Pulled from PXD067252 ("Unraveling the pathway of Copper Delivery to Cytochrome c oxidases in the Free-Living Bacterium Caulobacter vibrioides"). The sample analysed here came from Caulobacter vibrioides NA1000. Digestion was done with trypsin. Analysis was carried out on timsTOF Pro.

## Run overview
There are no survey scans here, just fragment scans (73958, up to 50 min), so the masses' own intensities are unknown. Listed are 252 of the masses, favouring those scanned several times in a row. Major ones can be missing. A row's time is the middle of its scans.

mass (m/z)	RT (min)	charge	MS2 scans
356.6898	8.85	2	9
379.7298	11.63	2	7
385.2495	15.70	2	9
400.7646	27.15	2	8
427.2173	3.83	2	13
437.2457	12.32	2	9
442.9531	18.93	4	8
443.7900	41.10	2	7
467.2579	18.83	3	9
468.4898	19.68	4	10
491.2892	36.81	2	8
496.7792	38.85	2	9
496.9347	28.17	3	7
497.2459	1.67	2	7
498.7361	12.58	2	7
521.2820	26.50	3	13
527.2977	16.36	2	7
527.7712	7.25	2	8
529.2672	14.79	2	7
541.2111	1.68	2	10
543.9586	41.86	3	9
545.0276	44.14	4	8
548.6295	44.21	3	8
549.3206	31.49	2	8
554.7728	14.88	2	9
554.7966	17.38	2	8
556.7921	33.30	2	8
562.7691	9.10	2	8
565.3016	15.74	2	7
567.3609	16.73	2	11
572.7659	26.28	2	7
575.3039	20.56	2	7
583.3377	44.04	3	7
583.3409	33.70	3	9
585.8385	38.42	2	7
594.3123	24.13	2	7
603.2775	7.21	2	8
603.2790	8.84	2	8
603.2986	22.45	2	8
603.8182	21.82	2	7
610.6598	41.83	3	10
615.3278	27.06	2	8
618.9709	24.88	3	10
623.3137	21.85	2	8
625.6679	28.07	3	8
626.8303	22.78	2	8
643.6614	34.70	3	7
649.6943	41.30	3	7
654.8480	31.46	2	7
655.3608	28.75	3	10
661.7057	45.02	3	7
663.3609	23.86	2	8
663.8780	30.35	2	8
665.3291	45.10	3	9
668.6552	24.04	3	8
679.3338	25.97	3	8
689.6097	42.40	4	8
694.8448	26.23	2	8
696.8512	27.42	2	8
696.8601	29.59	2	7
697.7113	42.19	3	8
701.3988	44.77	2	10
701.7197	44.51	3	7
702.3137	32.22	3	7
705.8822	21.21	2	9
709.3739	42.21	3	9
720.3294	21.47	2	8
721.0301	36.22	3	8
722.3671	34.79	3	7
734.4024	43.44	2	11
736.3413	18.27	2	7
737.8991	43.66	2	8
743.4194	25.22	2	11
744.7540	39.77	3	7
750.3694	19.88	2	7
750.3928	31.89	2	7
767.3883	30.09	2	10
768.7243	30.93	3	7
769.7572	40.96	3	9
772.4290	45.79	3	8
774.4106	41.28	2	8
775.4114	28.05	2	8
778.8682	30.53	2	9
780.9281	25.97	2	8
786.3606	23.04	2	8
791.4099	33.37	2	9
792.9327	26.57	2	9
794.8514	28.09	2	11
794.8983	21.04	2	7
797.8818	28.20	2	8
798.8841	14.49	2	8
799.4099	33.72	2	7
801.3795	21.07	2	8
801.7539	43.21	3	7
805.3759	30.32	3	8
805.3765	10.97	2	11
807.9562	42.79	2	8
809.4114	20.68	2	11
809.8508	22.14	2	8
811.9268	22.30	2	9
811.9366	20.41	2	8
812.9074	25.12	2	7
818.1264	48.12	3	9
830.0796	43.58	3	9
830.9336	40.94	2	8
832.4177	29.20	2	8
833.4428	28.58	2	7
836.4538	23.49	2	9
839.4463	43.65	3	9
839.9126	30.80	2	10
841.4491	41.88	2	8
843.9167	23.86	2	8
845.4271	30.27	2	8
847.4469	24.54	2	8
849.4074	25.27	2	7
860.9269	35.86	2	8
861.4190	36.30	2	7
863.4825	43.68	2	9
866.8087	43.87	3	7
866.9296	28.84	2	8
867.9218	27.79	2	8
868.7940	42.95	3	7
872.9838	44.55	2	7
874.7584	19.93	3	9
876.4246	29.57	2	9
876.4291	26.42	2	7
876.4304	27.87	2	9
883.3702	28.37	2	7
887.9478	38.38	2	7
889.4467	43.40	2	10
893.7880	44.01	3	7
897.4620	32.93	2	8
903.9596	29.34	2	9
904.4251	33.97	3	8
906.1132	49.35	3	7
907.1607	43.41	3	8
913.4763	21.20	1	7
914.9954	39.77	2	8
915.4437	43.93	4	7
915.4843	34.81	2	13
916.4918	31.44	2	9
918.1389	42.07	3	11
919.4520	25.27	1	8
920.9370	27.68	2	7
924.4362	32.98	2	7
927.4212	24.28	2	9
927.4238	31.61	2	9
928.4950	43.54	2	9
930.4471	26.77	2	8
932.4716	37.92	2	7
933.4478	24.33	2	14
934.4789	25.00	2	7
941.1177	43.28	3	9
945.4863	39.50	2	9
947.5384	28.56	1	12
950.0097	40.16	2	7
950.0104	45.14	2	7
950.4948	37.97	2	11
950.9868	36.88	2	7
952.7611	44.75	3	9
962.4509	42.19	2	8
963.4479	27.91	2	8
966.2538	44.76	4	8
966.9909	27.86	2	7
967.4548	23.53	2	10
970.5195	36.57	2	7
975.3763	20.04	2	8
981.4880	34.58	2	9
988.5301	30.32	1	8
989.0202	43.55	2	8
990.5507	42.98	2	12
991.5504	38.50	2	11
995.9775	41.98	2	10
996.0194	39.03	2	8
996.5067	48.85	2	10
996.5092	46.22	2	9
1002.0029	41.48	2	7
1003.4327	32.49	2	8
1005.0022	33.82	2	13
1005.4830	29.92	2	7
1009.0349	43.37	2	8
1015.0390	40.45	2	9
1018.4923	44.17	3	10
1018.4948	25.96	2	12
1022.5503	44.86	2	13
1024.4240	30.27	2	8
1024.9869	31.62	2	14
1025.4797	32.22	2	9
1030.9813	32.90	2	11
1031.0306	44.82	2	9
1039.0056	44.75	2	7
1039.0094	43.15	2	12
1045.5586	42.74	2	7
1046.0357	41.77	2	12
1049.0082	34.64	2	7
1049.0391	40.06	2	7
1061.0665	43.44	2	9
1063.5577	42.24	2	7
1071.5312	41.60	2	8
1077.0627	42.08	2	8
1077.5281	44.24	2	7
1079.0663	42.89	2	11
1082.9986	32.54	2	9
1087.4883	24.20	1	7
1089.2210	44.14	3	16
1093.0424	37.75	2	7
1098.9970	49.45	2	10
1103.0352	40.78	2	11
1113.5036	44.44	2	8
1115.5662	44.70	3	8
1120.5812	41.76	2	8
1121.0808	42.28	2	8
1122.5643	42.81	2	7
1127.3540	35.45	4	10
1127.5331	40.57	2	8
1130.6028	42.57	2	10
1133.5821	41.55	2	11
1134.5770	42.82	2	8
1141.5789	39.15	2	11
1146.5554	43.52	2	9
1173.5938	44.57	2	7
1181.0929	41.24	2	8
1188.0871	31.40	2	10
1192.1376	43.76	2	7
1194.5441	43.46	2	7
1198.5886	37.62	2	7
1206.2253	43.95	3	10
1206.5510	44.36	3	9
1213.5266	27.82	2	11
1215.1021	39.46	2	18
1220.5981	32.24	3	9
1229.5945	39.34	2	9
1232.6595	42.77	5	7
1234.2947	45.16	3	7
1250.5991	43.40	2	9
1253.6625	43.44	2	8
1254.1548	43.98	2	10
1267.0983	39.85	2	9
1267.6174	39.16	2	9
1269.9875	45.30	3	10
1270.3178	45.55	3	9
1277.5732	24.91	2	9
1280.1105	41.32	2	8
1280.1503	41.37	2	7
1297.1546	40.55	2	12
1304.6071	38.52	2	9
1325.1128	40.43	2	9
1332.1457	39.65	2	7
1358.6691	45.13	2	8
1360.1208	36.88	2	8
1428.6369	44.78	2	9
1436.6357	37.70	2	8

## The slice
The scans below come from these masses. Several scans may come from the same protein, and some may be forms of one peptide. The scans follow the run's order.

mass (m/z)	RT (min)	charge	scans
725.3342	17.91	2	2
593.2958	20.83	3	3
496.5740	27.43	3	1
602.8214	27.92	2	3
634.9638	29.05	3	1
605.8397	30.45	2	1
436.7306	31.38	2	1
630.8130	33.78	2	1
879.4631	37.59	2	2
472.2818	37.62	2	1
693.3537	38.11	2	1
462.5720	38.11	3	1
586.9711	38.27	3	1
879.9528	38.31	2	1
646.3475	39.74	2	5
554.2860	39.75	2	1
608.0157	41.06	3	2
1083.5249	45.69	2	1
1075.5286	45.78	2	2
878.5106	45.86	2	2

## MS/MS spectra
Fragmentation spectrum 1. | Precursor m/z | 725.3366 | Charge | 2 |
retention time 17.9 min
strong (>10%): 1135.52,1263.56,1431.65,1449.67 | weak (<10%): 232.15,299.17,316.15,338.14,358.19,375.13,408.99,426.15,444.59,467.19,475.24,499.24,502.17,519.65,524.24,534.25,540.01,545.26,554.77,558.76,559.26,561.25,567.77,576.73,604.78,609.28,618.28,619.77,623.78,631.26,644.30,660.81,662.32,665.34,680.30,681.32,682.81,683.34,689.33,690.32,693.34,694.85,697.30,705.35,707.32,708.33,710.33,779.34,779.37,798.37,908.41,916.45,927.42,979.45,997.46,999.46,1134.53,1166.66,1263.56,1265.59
Top hit: EPIRDDAEAHEPA
Chance of being right: 0.90
Fragment annotation:
* 316.15 = y3
* 499.24 = b9++
* 524.24 = y5
* 558.76 = b10-H2O++
* 567.77 = b10++
* 623.78 = b11-NH3++
* 660.81 = y12++
* 708.33 = b6-H2O
* 779.37 = b7-H2O
* 908.41 = b8-H2O
* 979.45 = b9-H2O
* 997.46 = b9
* 1134.53 = b10
* 1263.56 = b11
* 1449.67 = precursor

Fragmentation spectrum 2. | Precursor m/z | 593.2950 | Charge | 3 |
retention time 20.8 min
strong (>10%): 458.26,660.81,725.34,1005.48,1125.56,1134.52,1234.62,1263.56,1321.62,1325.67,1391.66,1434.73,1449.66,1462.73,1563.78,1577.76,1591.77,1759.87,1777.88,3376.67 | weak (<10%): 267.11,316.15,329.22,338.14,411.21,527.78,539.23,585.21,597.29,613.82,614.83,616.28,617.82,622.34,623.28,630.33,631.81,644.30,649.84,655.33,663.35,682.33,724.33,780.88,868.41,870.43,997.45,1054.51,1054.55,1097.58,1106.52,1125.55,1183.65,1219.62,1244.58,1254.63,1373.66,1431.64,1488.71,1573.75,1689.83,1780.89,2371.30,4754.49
Compared with scan 1, this peptide measures about 328.20 Da heavier. Recurring here: that scan's y3 and y12++. Shifted by that mass, divided by the ion's charge: that scan's b9 to 1325.67 (b12 here), b9++ to 663.35 (b12++ here), b10 to 1462.73 (b13 here), b11 to 1591.77 (b14 here).
Top hit: SLKEPIRDDAEAHEPA
Chance of being right: 0.99
Fragment annotation:
* 267.11 = HE internal
* 316.15 = y3
* 329.22 = b3
* 338.14 = EAH internal
* 458.26 = b4
* 527.78 = b9++
* 660.81 = y12++
* 663.35 = b12++
* 724.33 = y7
* 725.34 = y13++
* 1054.55 = b9
* 1254.63 = b11
* 1325.67 = b12
* 1431.64 = y13-H2O
* 1434.73 = a13
* 1449.66 = y13
* 1462.73 = b13
* 1563.78 = a14
* 1573.75 = b14-H2O
* 1577.76 = y14
* 1591.77 = b14
* 1777.88 = precursor

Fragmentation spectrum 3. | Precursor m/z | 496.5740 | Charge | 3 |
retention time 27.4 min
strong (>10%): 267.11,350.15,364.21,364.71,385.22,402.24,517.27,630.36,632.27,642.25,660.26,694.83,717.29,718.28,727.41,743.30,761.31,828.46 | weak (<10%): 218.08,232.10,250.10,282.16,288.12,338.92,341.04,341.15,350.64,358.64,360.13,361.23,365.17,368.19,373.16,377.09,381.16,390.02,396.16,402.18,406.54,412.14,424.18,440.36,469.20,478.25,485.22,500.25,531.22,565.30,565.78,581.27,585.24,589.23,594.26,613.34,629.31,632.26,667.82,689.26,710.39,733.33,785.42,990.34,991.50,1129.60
Top hit: none found

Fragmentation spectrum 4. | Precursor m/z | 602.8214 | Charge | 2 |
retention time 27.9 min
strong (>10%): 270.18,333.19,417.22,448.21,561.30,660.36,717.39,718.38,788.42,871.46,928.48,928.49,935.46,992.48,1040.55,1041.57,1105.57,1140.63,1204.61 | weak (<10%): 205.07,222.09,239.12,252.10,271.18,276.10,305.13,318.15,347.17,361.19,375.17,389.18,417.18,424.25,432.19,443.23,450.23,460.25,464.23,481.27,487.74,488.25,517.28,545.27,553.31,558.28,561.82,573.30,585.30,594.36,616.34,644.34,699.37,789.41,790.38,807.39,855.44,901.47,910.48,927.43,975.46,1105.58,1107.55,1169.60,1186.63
Top hit: VIGM(+15.99)AGVLDSAR
Chance of being right: 0.99
Fragment annotation:
* 205.07 = GM(+15.99) internal
* 270.18 = b3
* 276.10 = GM(+15.99)A internal
* 318.15 = IGM(+15.99) internal
* 333.19 = y3
* 389.18 = IGM(+15.99)A internal
* 417.22 = b4
* 424.25 = b5-CH4SO
* 448.21 = y4
* 481.27 = b6-CH4SO
* 487.74 = y10-H2O++
* 488.25 = b5
* 545.27 = b6
* 561.30 = y5
* 616.34 = a7
* 644.34 = b7
* 660.36 = y6
* 699.37 = y7-H2O
* 717.39 = y7
* 788.42 = y8
* 871.46 = y9-CH4SO
* 928.48 = y10-CH4SO
* 935.46 = y9
* 975.46 = y10-NH3
* 992.48 = y10
* 1041.57 = y11-CH4SO
* 1105.57 = y11

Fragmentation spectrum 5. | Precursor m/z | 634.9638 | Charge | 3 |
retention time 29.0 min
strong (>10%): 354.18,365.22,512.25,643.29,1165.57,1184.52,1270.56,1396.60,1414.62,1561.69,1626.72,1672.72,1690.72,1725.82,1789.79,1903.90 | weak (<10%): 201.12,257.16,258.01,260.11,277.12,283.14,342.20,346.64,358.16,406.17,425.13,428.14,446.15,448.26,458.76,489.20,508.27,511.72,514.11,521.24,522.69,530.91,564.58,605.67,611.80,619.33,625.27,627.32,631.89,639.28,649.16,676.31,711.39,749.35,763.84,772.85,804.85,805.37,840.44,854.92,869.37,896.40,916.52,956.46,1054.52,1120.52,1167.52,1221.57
Top hit: IVEFETNDDEKAM(+15.99)FAK
Chance of being right: 0.99
Fragment annotation:
* 201.12 = y2-NH3
* 277.12 = EF internal
* 342.20 = b3
* 365.22 = y3
* 446.15 = TNDD internal
* 512.25 = y4
* 521.24 = y13+++
* 643.29 = y11++
* 711.39 = y6
* 840.44 = y7
* 1120.52 = y10-CH4SO
* 1167.52 = y10-NH3
* 1184.52 = y10
* 1221.57 = y11-CH4SO
* 1396.60 = y12-H2O
* 1414.62 = y12
* 1561.69 = y13
* 1626.72 = y14-CH4SO
* 1672.72 = y14-H2O
* 1690.72 = y14
* 1789.79 = y15

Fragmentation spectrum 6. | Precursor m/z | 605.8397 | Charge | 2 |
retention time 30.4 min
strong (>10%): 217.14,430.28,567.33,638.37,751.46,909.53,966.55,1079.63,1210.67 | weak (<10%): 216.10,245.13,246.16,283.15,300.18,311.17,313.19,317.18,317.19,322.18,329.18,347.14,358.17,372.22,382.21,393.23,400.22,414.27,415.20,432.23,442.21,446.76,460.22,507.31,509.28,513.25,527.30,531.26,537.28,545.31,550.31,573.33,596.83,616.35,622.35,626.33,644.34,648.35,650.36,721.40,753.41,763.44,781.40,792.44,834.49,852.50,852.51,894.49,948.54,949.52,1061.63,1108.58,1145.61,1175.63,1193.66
Top hit: MIGGTLAHIAAR
Chance of being right: 0.99
Fragment annotation:
* 216.10 = GGT internal
* 217.14 = a2
* 245.13 = b2
* 246.16 = y2
* 311.17 = y6-NH3++
* 317.19 = y3
* 322.18 = LAH internal
* 329.18 = IGGT internal
* 430.28 = y4
* 432.23 = a5
* 442.21 = b5-H2O
* 460.22 = b5
* 550.31 = y5-NH3
* 567.33 = y5
* 596.83 = precursor-H2O++
* 616.35 = a7
* 626.33 = b7-H2O
* 638.37 = y6
* 644.34 = b7
* 751.46 = y7
* 753.41 = a8
* 781.40 = b8
* 834.49 = y8-H2O
* 852.50 = y8
* 894.49 = b9
* 909.53 = y9
* 948.54 = y10-H2O
* 949.52 = y10-NH3
* 966.55 = y10
* 1061.63 = y11-H2O
* 1079.63 = y11
* 1210.67 = precursor

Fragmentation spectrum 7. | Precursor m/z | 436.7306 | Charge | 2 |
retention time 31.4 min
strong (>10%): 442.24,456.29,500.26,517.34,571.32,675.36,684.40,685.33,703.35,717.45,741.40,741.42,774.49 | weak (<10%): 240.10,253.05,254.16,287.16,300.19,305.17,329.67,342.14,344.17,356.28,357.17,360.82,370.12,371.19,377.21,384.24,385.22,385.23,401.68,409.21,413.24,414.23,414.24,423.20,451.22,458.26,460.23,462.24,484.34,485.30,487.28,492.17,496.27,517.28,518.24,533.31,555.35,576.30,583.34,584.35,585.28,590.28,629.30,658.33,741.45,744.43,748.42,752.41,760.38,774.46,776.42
Top hit: not identified

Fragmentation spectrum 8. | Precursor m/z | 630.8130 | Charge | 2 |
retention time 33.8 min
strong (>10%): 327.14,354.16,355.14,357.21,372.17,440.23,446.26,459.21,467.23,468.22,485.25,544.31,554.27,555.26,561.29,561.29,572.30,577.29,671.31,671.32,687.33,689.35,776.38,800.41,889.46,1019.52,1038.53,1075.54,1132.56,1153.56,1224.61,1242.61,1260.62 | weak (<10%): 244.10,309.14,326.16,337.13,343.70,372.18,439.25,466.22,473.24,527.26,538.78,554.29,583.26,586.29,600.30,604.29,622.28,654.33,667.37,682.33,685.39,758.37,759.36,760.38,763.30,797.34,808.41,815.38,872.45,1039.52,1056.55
Top hit: QGWLSQDKLDA
Chance of being right: 0.99
Fragment annotation:
* 354.16 = b3-H2O
* 355.14 = b3-NH3
* 357.21 = DKL internal
* 372.17 = b3
* 446.26 = y4
* 467.23 = b4-H2O
* 468.22 = b4-NH3
* 485.25 = b4
* 554.27 = b5-H2O
* 555.26 = b5-NH3
* 561.29 = y5
* 577.29 = b10-H2O++
* 586.29 = b10++
* 671.32 = y6-H2O
* 682.33 = b6-H2O
* 689.35 = y6
* 758.37 = y7-H2O
* 759.36 = y7-NH3
* 776.38 = y7
* 815.38 = b7
* 872.45 = y8-NH3
* 889.46 = y8
* 1038.53 = b9-H2O
* 1039.52 = b9-NH3
* 1056.55 = b9
* 1075.54 = y9
* 1132.56 = y10
* 1153.56 = b10-H2O
* 1260.62 = precursor

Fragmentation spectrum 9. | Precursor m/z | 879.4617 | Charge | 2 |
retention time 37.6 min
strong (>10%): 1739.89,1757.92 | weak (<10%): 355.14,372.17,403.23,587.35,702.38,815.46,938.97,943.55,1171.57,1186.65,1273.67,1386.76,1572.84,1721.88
Relative to scan 8, this peptide measures about 497.30 Da heavier. The peaks in common include that scan's b3. Moved by the same mass: that scan's y4 to 943.55 (y8 here), y6 to 1186.65 (y10 here), y7 to 1273.67 (y11 here), y8 to 1386.76 (y12 here), y9 to 1572.84 (y13 here).
Top hit: QGWLSQDKLDAIVER
Chance of being right: 0.90
Fragment annotation:
* 355.14 = b3-NH3
* 372.17 = b3
* 403.23 = y3
* 587.35 = y5
* 702.38 = y6
* 815.46 = y7
* 943.55 = y8
* 1171.57 = b10
* 1186.65 = y10
* 1273.67 = y11
* 1386.76 = y12
* 1572.84 = y13
* 1757.92 = precursor

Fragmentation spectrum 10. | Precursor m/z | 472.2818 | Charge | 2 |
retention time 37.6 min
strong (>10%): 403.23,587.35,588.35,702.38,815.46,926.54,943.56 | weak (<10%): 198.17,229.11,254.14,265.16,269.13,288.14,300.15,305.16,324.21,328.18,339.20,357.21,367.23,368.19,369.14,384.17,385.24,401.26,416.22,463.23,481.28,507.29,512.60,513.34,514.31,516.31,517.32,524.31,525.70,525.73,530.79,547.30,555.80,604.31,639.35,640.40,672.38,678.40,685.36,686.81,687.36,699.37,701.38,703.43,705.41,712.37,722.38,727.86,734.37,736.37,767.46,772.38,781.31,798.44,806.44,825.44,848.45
Compared with scan 9, this peptide measures about 814.36 Da lighter. The peaks in common include that scan's y3, y5, y6 and y7. Shifted by that mass: that scan's b10 to 357.21 (b3 here).
Top hit: KLDAIVER
Chance of being right: 0.99
Fragment annotation:
* 300.15 = LDA internal
* 339.20 = b3-H2O
* 357.21 = b3
* 403.23 = y3
* 516.31 = y4
* 524.31 = b5-NH3
* 587.35 = y5
* 640.40 = b6
* 702.38 = y6
* 798.44 = y7-NH3
* 815.46 = y7
* 943.56 = precursor

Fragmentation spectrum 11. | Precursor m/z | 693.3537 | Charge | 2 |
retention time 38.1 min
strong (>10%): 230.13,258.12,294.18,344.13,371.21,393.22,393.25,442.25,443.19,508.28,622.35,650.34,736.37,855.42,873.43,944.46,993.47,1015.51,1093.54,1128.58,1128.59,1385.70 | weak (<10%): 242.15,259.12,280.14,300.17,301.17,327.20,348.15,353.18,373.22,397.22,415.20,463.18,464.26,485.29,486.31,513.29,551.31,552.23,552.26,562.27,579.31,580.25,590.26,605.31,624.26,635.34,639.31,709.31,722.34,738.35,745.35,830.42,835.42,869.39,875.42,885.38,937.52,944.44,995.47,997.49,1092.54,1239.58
Top hit: AWLAAHPMDVFK
Chance of being right: 0.99
Fragment annotation:
* 230.13 = a2
* 258.12 = b2
* 294.18 = y2
* 300.17 = WL internal
* 344.13 = PMD internal
* 371.21 = b3
* 393.22 = LAAH internal
* 393.25 = y3
* 442.25 = b4
* 443.19 = PMDV internal
* 485.29 = a5
* 508.28 = y4
* 513.29 = b5
* 622.35 = a6
* 639.31 = y5
* 650.34 = b6
* 736.37 = y6
* 855.42 = y7-H2O
* 873.43 = y7
* 944.46 = y8
* 993.47 = b9
* 997.49 = y9-H2O
* 1015.51 = y9
* 1092.54 = b10
* 1128.59 = y10
* 1239.58 = b11
* 1385.70 = precursor

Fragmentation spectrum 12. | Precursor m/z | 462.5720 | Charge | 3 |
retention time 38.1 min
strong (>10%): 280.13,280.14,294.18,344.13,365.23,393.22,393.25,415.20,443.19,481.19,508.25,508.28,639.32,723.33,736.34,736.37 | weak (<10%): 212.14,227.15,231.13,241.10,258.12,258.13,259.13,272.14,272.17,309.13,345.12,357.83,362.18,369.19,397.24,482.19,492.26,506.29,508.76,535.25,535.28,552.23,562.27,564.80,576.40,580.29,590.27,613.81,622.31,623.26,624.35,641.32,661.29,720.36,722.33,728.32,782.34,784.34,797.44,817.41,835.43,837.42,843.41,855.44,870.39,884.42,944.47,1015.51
The same neutral mass as scan 11, in a different charge state and at about the same time. Recurring here: that scan's b2, y2, y3, y4, y5, y6, y8 and y9.
Top hit: AWLAAHPMDVFK
Chance of being right: 0.99
Fragment annotation:
* 258.13 = b2
* 294.18 = y2
* 344.13 = PMD internal
* 393.25 = y3
* 443.19 = PMDV internal
* 481.19 = HPMD internal
* 508.25 = y9++
* 508.28 = y4
* 564.80 = y10++
* 639.32 = y5
* 736.37 = y6
* 944.47 = y8
* 1015.51 = y9

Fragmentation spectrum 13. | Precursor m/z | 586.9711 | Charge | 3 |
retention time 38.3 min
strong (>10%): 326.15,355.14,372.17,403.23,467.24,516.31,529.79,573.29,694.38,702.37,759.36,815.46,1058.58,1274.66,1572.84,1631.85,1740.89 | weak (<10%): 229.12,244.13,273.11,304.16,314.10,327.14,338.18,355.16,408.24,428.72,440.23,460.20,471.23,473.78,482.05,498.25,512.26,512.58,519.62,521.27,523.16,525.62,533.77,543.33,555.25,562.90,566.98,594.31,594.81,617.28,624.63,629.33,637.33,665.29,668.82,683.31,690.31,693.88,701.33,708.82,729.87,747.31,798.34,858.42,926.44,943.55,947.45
Against scan 9, the neutral mass is about 0.98 Da heavier. Shared peaks include scan 9's b3, y3, y6, y7 and y8. Shifted by that mass: scan 9's y11 to 1274.66.
Top hit: QGWLSQ(+0.98)DKLDAIVER
Chance of being right: 0.99
Fragment annotation:
* 229.12 = LD internal
* 244.13 = DK internal
* 304.16 = y2
* 355.14 = b3-NH3
* 372.17 = b3
* 403.23 = y3
* 408.24 = y7++
* 460.20 = SQ(+0.98)DK internal
* 467.24 = b4-H2O
* 516.31 = y4
* 529.79 = y9++
* 555.25 = b5-NH3
* 594.31 = y10++
* 629.33 = y11-NH3++
* 683.31 = b6-H2O
* 694.38 = y12++
* 701.33 = b6
* 702.37 = y6
* 798.34 = b7-H2O
* 815.46 = y7
* 926.44 = b8-H2O
* 943.55 = y8
* 1058.58 = y9
* 1274.66 = y11

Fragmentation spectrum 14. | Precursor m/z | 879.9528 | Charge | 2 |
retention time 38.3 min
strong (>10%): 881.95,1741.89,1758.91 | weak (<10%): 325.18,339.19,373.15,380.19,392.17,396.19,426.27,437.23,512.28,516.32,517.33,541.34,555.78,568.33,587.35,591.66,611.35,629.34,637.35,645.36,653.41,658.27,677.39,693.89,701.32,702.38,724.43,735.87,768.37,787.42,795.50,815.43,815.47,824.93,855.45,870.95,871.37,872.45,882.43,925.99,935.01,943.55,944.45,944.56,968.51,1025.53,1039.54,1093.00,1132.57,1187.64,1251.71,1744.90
Same neutral mass as scan 13, at another charge and at about the same time. A modification may sit on another residue here, which would move the fragments between the two sites. The peaks in common include scan 13's b6, y4, y6, y7 and y8.
Top hit: Q(+0.98)GWLSQDKLDAIVER
Chance of being right: 0.80
Fragment annotation:
* 373.15 = b3
* 516.32 = y4
* 587.35 = y5
* 637.35 = y11++
* 693.89 = y12++
* 701.32 = b6
* 702.38 = y6
* 815.43 = y14++
* 815.47 = y7
* 870.95 = precursor-H2O++
* 943.55 = y8
* 944.45 = b8
* 944.56 = y8 isotope
* 1039.54 = b9-H2O
* 1758.91 = precursor

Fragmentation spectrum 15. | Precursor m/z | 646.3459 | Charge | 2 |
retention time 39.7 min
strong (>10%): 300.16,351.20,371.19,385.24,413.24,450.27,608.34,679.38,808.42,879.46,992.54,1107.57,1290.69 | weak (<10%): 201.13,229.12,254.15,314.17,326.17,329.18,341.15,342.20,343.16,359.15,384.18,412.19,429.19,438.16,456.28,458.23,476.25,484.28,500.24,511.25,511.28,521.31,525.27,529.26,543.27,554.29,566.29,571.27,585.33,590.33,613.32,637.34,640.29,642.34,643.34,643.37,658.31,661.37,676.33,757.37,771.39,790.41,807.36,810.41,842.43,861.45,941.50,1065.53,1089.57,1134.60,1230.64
Top hit: ALDIAEASAVFGK
Chance of being right: 0.99
Fragment annotation:
* 201.13 = LD-CO internal
* 229.12 = LD internal
* 300.16 = b3
* 314.17 = IAE internal
* 329.18 = ASAV internal
* 342.20 = LDI internal
* 351.20 = y3
* 385.24 = a4
* 413.24 = b4
* 450.27 = y4
* 456.28 = a5
* 484.28 = b5
* 521.31 = y5
* 554.29 = y11++
* 585.33 = a6
* 590.33 = y6-H2O
* 608.34 = y6
* 613.32 = b6
* 637.34 = precursor-H2O++
* 661.37 = y7-H2O
* 679.38 = y7
* 771.39 = b8
* 790.41 = y8-H2O
* 808.42 = y8
* 842.43 = b9
* 861.45 = y9-H2O
* 879.46 = y9
* 941.50 = b10
* 992.54 = y10
* 1089.57 = y11-H2O
* 1107.57 = y11

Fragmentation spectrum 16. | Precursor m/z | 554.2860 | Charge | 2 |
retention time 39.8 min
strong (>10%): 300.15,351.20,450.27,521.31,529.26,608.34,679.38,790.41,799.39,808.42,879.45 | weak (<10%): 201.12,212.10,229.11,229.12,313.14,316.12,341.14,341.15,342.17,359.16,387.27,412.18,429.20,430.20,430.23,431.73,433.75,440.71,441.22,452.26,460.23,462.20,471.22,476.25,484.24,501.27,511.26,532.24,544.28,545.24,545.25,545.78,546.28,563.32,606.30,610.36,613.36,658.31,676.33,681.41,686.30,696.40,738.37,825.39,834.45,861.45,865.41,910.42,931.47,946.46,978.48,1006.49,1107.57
Against scan 15, this peptide measures about 184.12 Da lighter. Shared peaks include that scan's y3, y4, y5, y6, y7, y8 and y9. Shifted by that mass: scan 15's b4 to 229.12 (b2 here), b5 to 300.15 (b3 here), b6 to 429.20 (b4 here), b9 to 658.31 (b7 here).
Top hit: DIAEASAVFGK
Chance of being right: 0.99
Fragment annotation:
* 201.12 = a2
* 229.12 = b2
* 300.15 = b3
* 351.20 = y3
* 429.20 = b4
* 450.27 = y4
* 521.31 = y5
* 545.78 = precursor-NH3++
* 608.34 = y6
* 658.31 = b7
* 679.38 = y7
* 790.41 = y8-H2O
* 808.42 = y8
* 861.45 = y9-H2O
* 879.45 = y9
* 1107.57 = precursor

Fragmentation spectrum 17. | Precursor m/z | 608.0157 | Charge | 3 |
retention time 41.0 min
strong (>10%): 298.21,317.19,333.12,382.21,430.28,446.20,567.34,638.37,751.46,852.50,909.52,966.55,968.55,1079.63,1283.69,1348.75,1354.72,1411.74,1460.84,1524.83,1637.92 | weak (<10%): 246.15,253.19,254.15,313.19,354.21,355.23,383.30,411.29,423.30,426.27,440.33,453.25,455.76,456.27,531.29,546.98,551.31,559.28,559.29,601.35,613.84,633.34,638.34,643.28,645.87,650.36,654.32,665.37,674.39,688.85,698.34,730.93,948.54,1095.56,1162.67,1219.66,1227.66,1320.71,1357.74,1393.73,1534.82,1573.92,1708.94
Against scan 6, this peptide measures about 611.36 Da heavier. The peaks in common include that scan's y4, y5, y6, y7, y8, y9, y10 and y11.
Top hit: IALIGAGM(+15.99)IGGTLAHIAAR
Chance of being right: 0.99
Fragment annotation:
* 246.15 = y2
* 298.21 = b3
* 317.19 = y3
* 333.12 = GAGM(+15.99) internal
* 355.23 = ALIG internal
* 383.30 = a4
* 411.29 = b4
* 430.28 = y4
* 567.34 = y5
* 613.84 = y12++
* 633.34 = y13-H2O++
* 638.37 = y6
* 751.46 = y7
* 852.50 = y8
* 909.52 = y9
* 948.54 = y10-H2O
* 966.55 = y10
* 1079.63 = y11
* 1162.67 = y12-CH4SO
* 1283.69 = y13
* 1354.72 = y14
* 1393.73 = y15-H2O
* 1411.74 = y15
* 1524.83 = y16
* 1573.92 = y17-CH4SO
* 1637.92 = y17
* 1708.94 = y18

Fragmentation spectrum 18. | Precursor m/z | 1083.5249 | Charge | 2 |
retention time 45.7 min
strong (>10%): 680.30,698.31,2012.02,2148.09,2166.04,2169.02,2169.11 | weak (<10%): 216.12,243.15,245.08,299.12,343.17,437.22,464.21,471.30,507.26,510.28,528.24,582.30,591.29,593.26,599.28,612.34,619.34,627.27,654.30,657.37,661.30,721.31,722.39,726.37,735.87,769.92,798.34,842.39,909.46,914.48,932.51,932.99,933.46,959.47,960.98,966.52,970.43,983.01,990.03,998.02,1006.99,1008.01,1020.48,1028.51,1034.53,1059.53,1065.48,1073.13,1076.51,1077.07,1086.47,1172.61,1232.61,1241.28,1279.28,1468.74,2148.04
Top hit: TGSAFYAPAESAIAM(+15.99)ATSYLK
Chance of being right: 0.90
Fragment annotation:
* 464.21 = b5
* 510.28 = y4
* 599.28 = a6
* 627.27 = b6
* 680.30 = b7-H2O
* 698.31 = b7
* 726.37 = y14-NH3++
* 960.98 = y18++
* 1468.74 = y14

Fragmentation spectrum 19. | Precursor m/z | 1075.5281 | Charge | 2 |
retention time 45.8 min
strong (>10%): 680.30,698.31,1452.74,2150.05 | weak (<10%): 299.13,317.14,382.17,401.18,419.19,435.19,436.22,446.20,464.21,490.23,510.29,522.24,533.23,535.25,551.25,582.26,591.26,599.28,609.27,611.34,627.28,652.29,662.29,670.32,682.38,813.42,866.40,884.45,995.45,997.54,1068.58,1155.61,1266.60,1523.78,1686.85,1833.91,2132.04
Compared with scan 18, the neutral mass is about 15.99 Da lighter. Shared peaks include scan 18's b5, b6, b7 and y4. Moved by the same mass: scan 18's y14 to 1452.74.
Top hit: TGSAFYAPAESAIAMATSYLK
Chance of being right: 0.99
Fragment annotation:
* 299.13 = b4-H2O
* 317.14 = b4
* 382.17 = AFY internal
* 436.22 = a5
* 446.20 = b5-H2O
* 464.21 = b5
* 510.29 = y4
* 599.28 = a6
* 609.27 = b6-H2O
* 611.34 = y5
* 627.28 = b6
* 670.32 = a7
* 680.30 = b7-H2O
* 682.38 = y6
* 698.31 = b7
* 813.42 = y7
* 866.40 = b9
* 884.45 = y8
* 995.45 = b10
* 997.54 = y9
* 1068.58 = y10
* 1155.61 = y11
* 1266.60 = b13
* 1452.74 = y14
* 1523.78 = y15
* 1686.85 = y16
* 1833.91 = y17
* 2150.05 = precursor

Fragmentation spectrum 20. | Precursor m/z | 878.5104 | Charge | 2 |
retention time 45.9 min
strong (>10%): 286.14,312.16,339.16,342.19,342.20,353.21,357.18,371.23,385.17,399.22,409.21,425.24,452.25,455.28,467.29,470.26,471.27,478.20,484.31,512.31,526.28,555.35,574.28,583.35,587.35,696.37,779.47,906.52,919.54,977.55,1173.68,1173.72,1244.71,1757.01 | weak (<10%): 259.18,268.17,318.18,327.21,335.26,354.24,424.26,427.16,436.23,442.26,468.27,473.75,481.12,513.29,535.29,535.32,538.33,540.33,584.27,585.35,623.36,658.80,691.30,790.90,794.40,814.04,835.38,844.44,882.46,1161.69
Top hit: LGDLIAPVAPIGIFFGR
Chance of being right: 0.99
Fragment annotation:
* 268.17 = APV internal
* 286.14 = b3
* 342.20 = DLI internal
* 371.23 = a4
* 399.22 = b4
* 484.31 = a5
* 512.31 = b5
* 526.28 = y4
* 555.35 = a6
* 583.35 = b6
* 696.37 = y6
* 779.47 = b8
* 906.52 = y8
* 977.55 = y9
* 1173.68 = y11
* 1244.71 = y12

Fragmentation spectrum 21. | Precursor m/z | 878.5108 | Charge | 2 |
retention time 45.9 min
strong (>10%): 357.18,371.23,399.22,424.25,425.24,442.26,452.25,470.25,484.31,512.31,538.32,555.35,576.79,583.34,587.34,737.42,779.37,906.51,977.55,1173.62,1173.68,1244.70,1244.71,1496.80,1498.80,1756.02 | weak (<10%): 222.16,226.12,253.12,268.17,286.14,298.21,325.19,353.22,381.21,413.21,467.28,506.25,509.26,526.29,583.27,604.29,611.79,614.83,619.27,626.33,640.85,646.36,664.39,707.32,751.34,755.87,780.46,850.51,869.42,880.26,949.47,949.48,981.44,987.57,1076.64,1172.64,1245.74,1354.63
The same precursor as scan 20 and at about the same time. Shared peaks include scan 20's b3, b4, b5, b6, y8, y9, y11 and y12.
Top hit: LGDLIAPVAPIGIFFGR
Chance of being right: 0.90
Fragment annotation:
* 268.17 = APV internal
* 286.14 = b3
* 371.23 = a4
* 381.21 = b4-H2O
* 399.22 = b4
* 484.31 = a5
* 509.26 = y4-NH3
* 512.31 = b5
* 555.35 = a6
* 583.34 = b6
* 587.34 = y11++
* 850.51 = b9
* 906.51 = y8
* 977.55 = y9
* 1076.64 = y10
* 1173.68 = y11
* 1244.71 = y12
* 1756.02 = precursor

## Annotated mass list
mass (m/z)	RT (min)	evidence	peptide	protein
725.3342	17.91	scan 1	EPIRDDAEAHEPA	lgt
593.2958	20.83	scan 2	SLKEPIRDDAEAHEPA	lgt
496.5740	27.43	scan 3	unlabelled	-
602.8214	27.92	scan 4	VIGM(+15.99)AGVLDSAR	mdh
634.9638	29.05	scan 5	IVEFETNDDEKAM(+15.99)FAK	mdh
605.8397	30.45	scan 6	MIGGTLAHIAAR	mdh
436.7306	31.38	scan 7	unlabelled	-
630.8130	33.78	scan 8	QGWLSQDKLDA	mdh
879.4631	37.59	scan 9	QGWLSQDKLDAIVER	mdh
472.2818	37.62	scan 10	KLDAIVER	mdh
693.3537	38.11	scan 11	AWLAAHPMDVFK	lgt
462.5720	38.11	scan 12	AWLAAHPMDVFK	lgt
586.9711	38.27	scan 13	QGWLSQ(+0.98)DKLDAIVER	mdh
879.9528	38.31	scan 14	Q(+0.98)GWLSQDKLDAIVER (uncertain)	mdh, if the peptide is right
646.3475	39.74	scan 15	ALDIAEASAVFGK	mdh
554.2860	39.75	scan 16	DIAEASAVFGK	mdh
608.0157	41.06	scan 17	IALIGAGM(+15.99)IGGTLAHIAAR	mdh
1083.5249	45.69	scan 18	TGSAFYAPAESAIAM(+15.99)ATSYLK	mdh
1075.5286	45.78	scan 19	TGSAFYAPAESAIAMATSYLK	mdh
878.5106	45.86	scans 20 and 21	LGDLIAPVAPIGIFFGR	lgt

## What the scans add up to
- Scans 1, 2, 11, 12, 20 and 21: 4 peptides of Phosphatidylglycerol--prolipoprotein diacylglyceryl transferase (lgt, B8GZV6). These scans cover residues 96-107, 140-156 and 287-302 of its 302 residues.
- Scans 4, 5, 6, 8, 9, 10, 13, 15, 16, 17, 18 and 19: 10 peptides of Malate dehydrogenase (mdh, B8GVT2). These scans cover residues 6-24, 44-56, 141-152, 200-214, 228-248 and 285-300 of its 320 residues. Scan 14 may belong here too.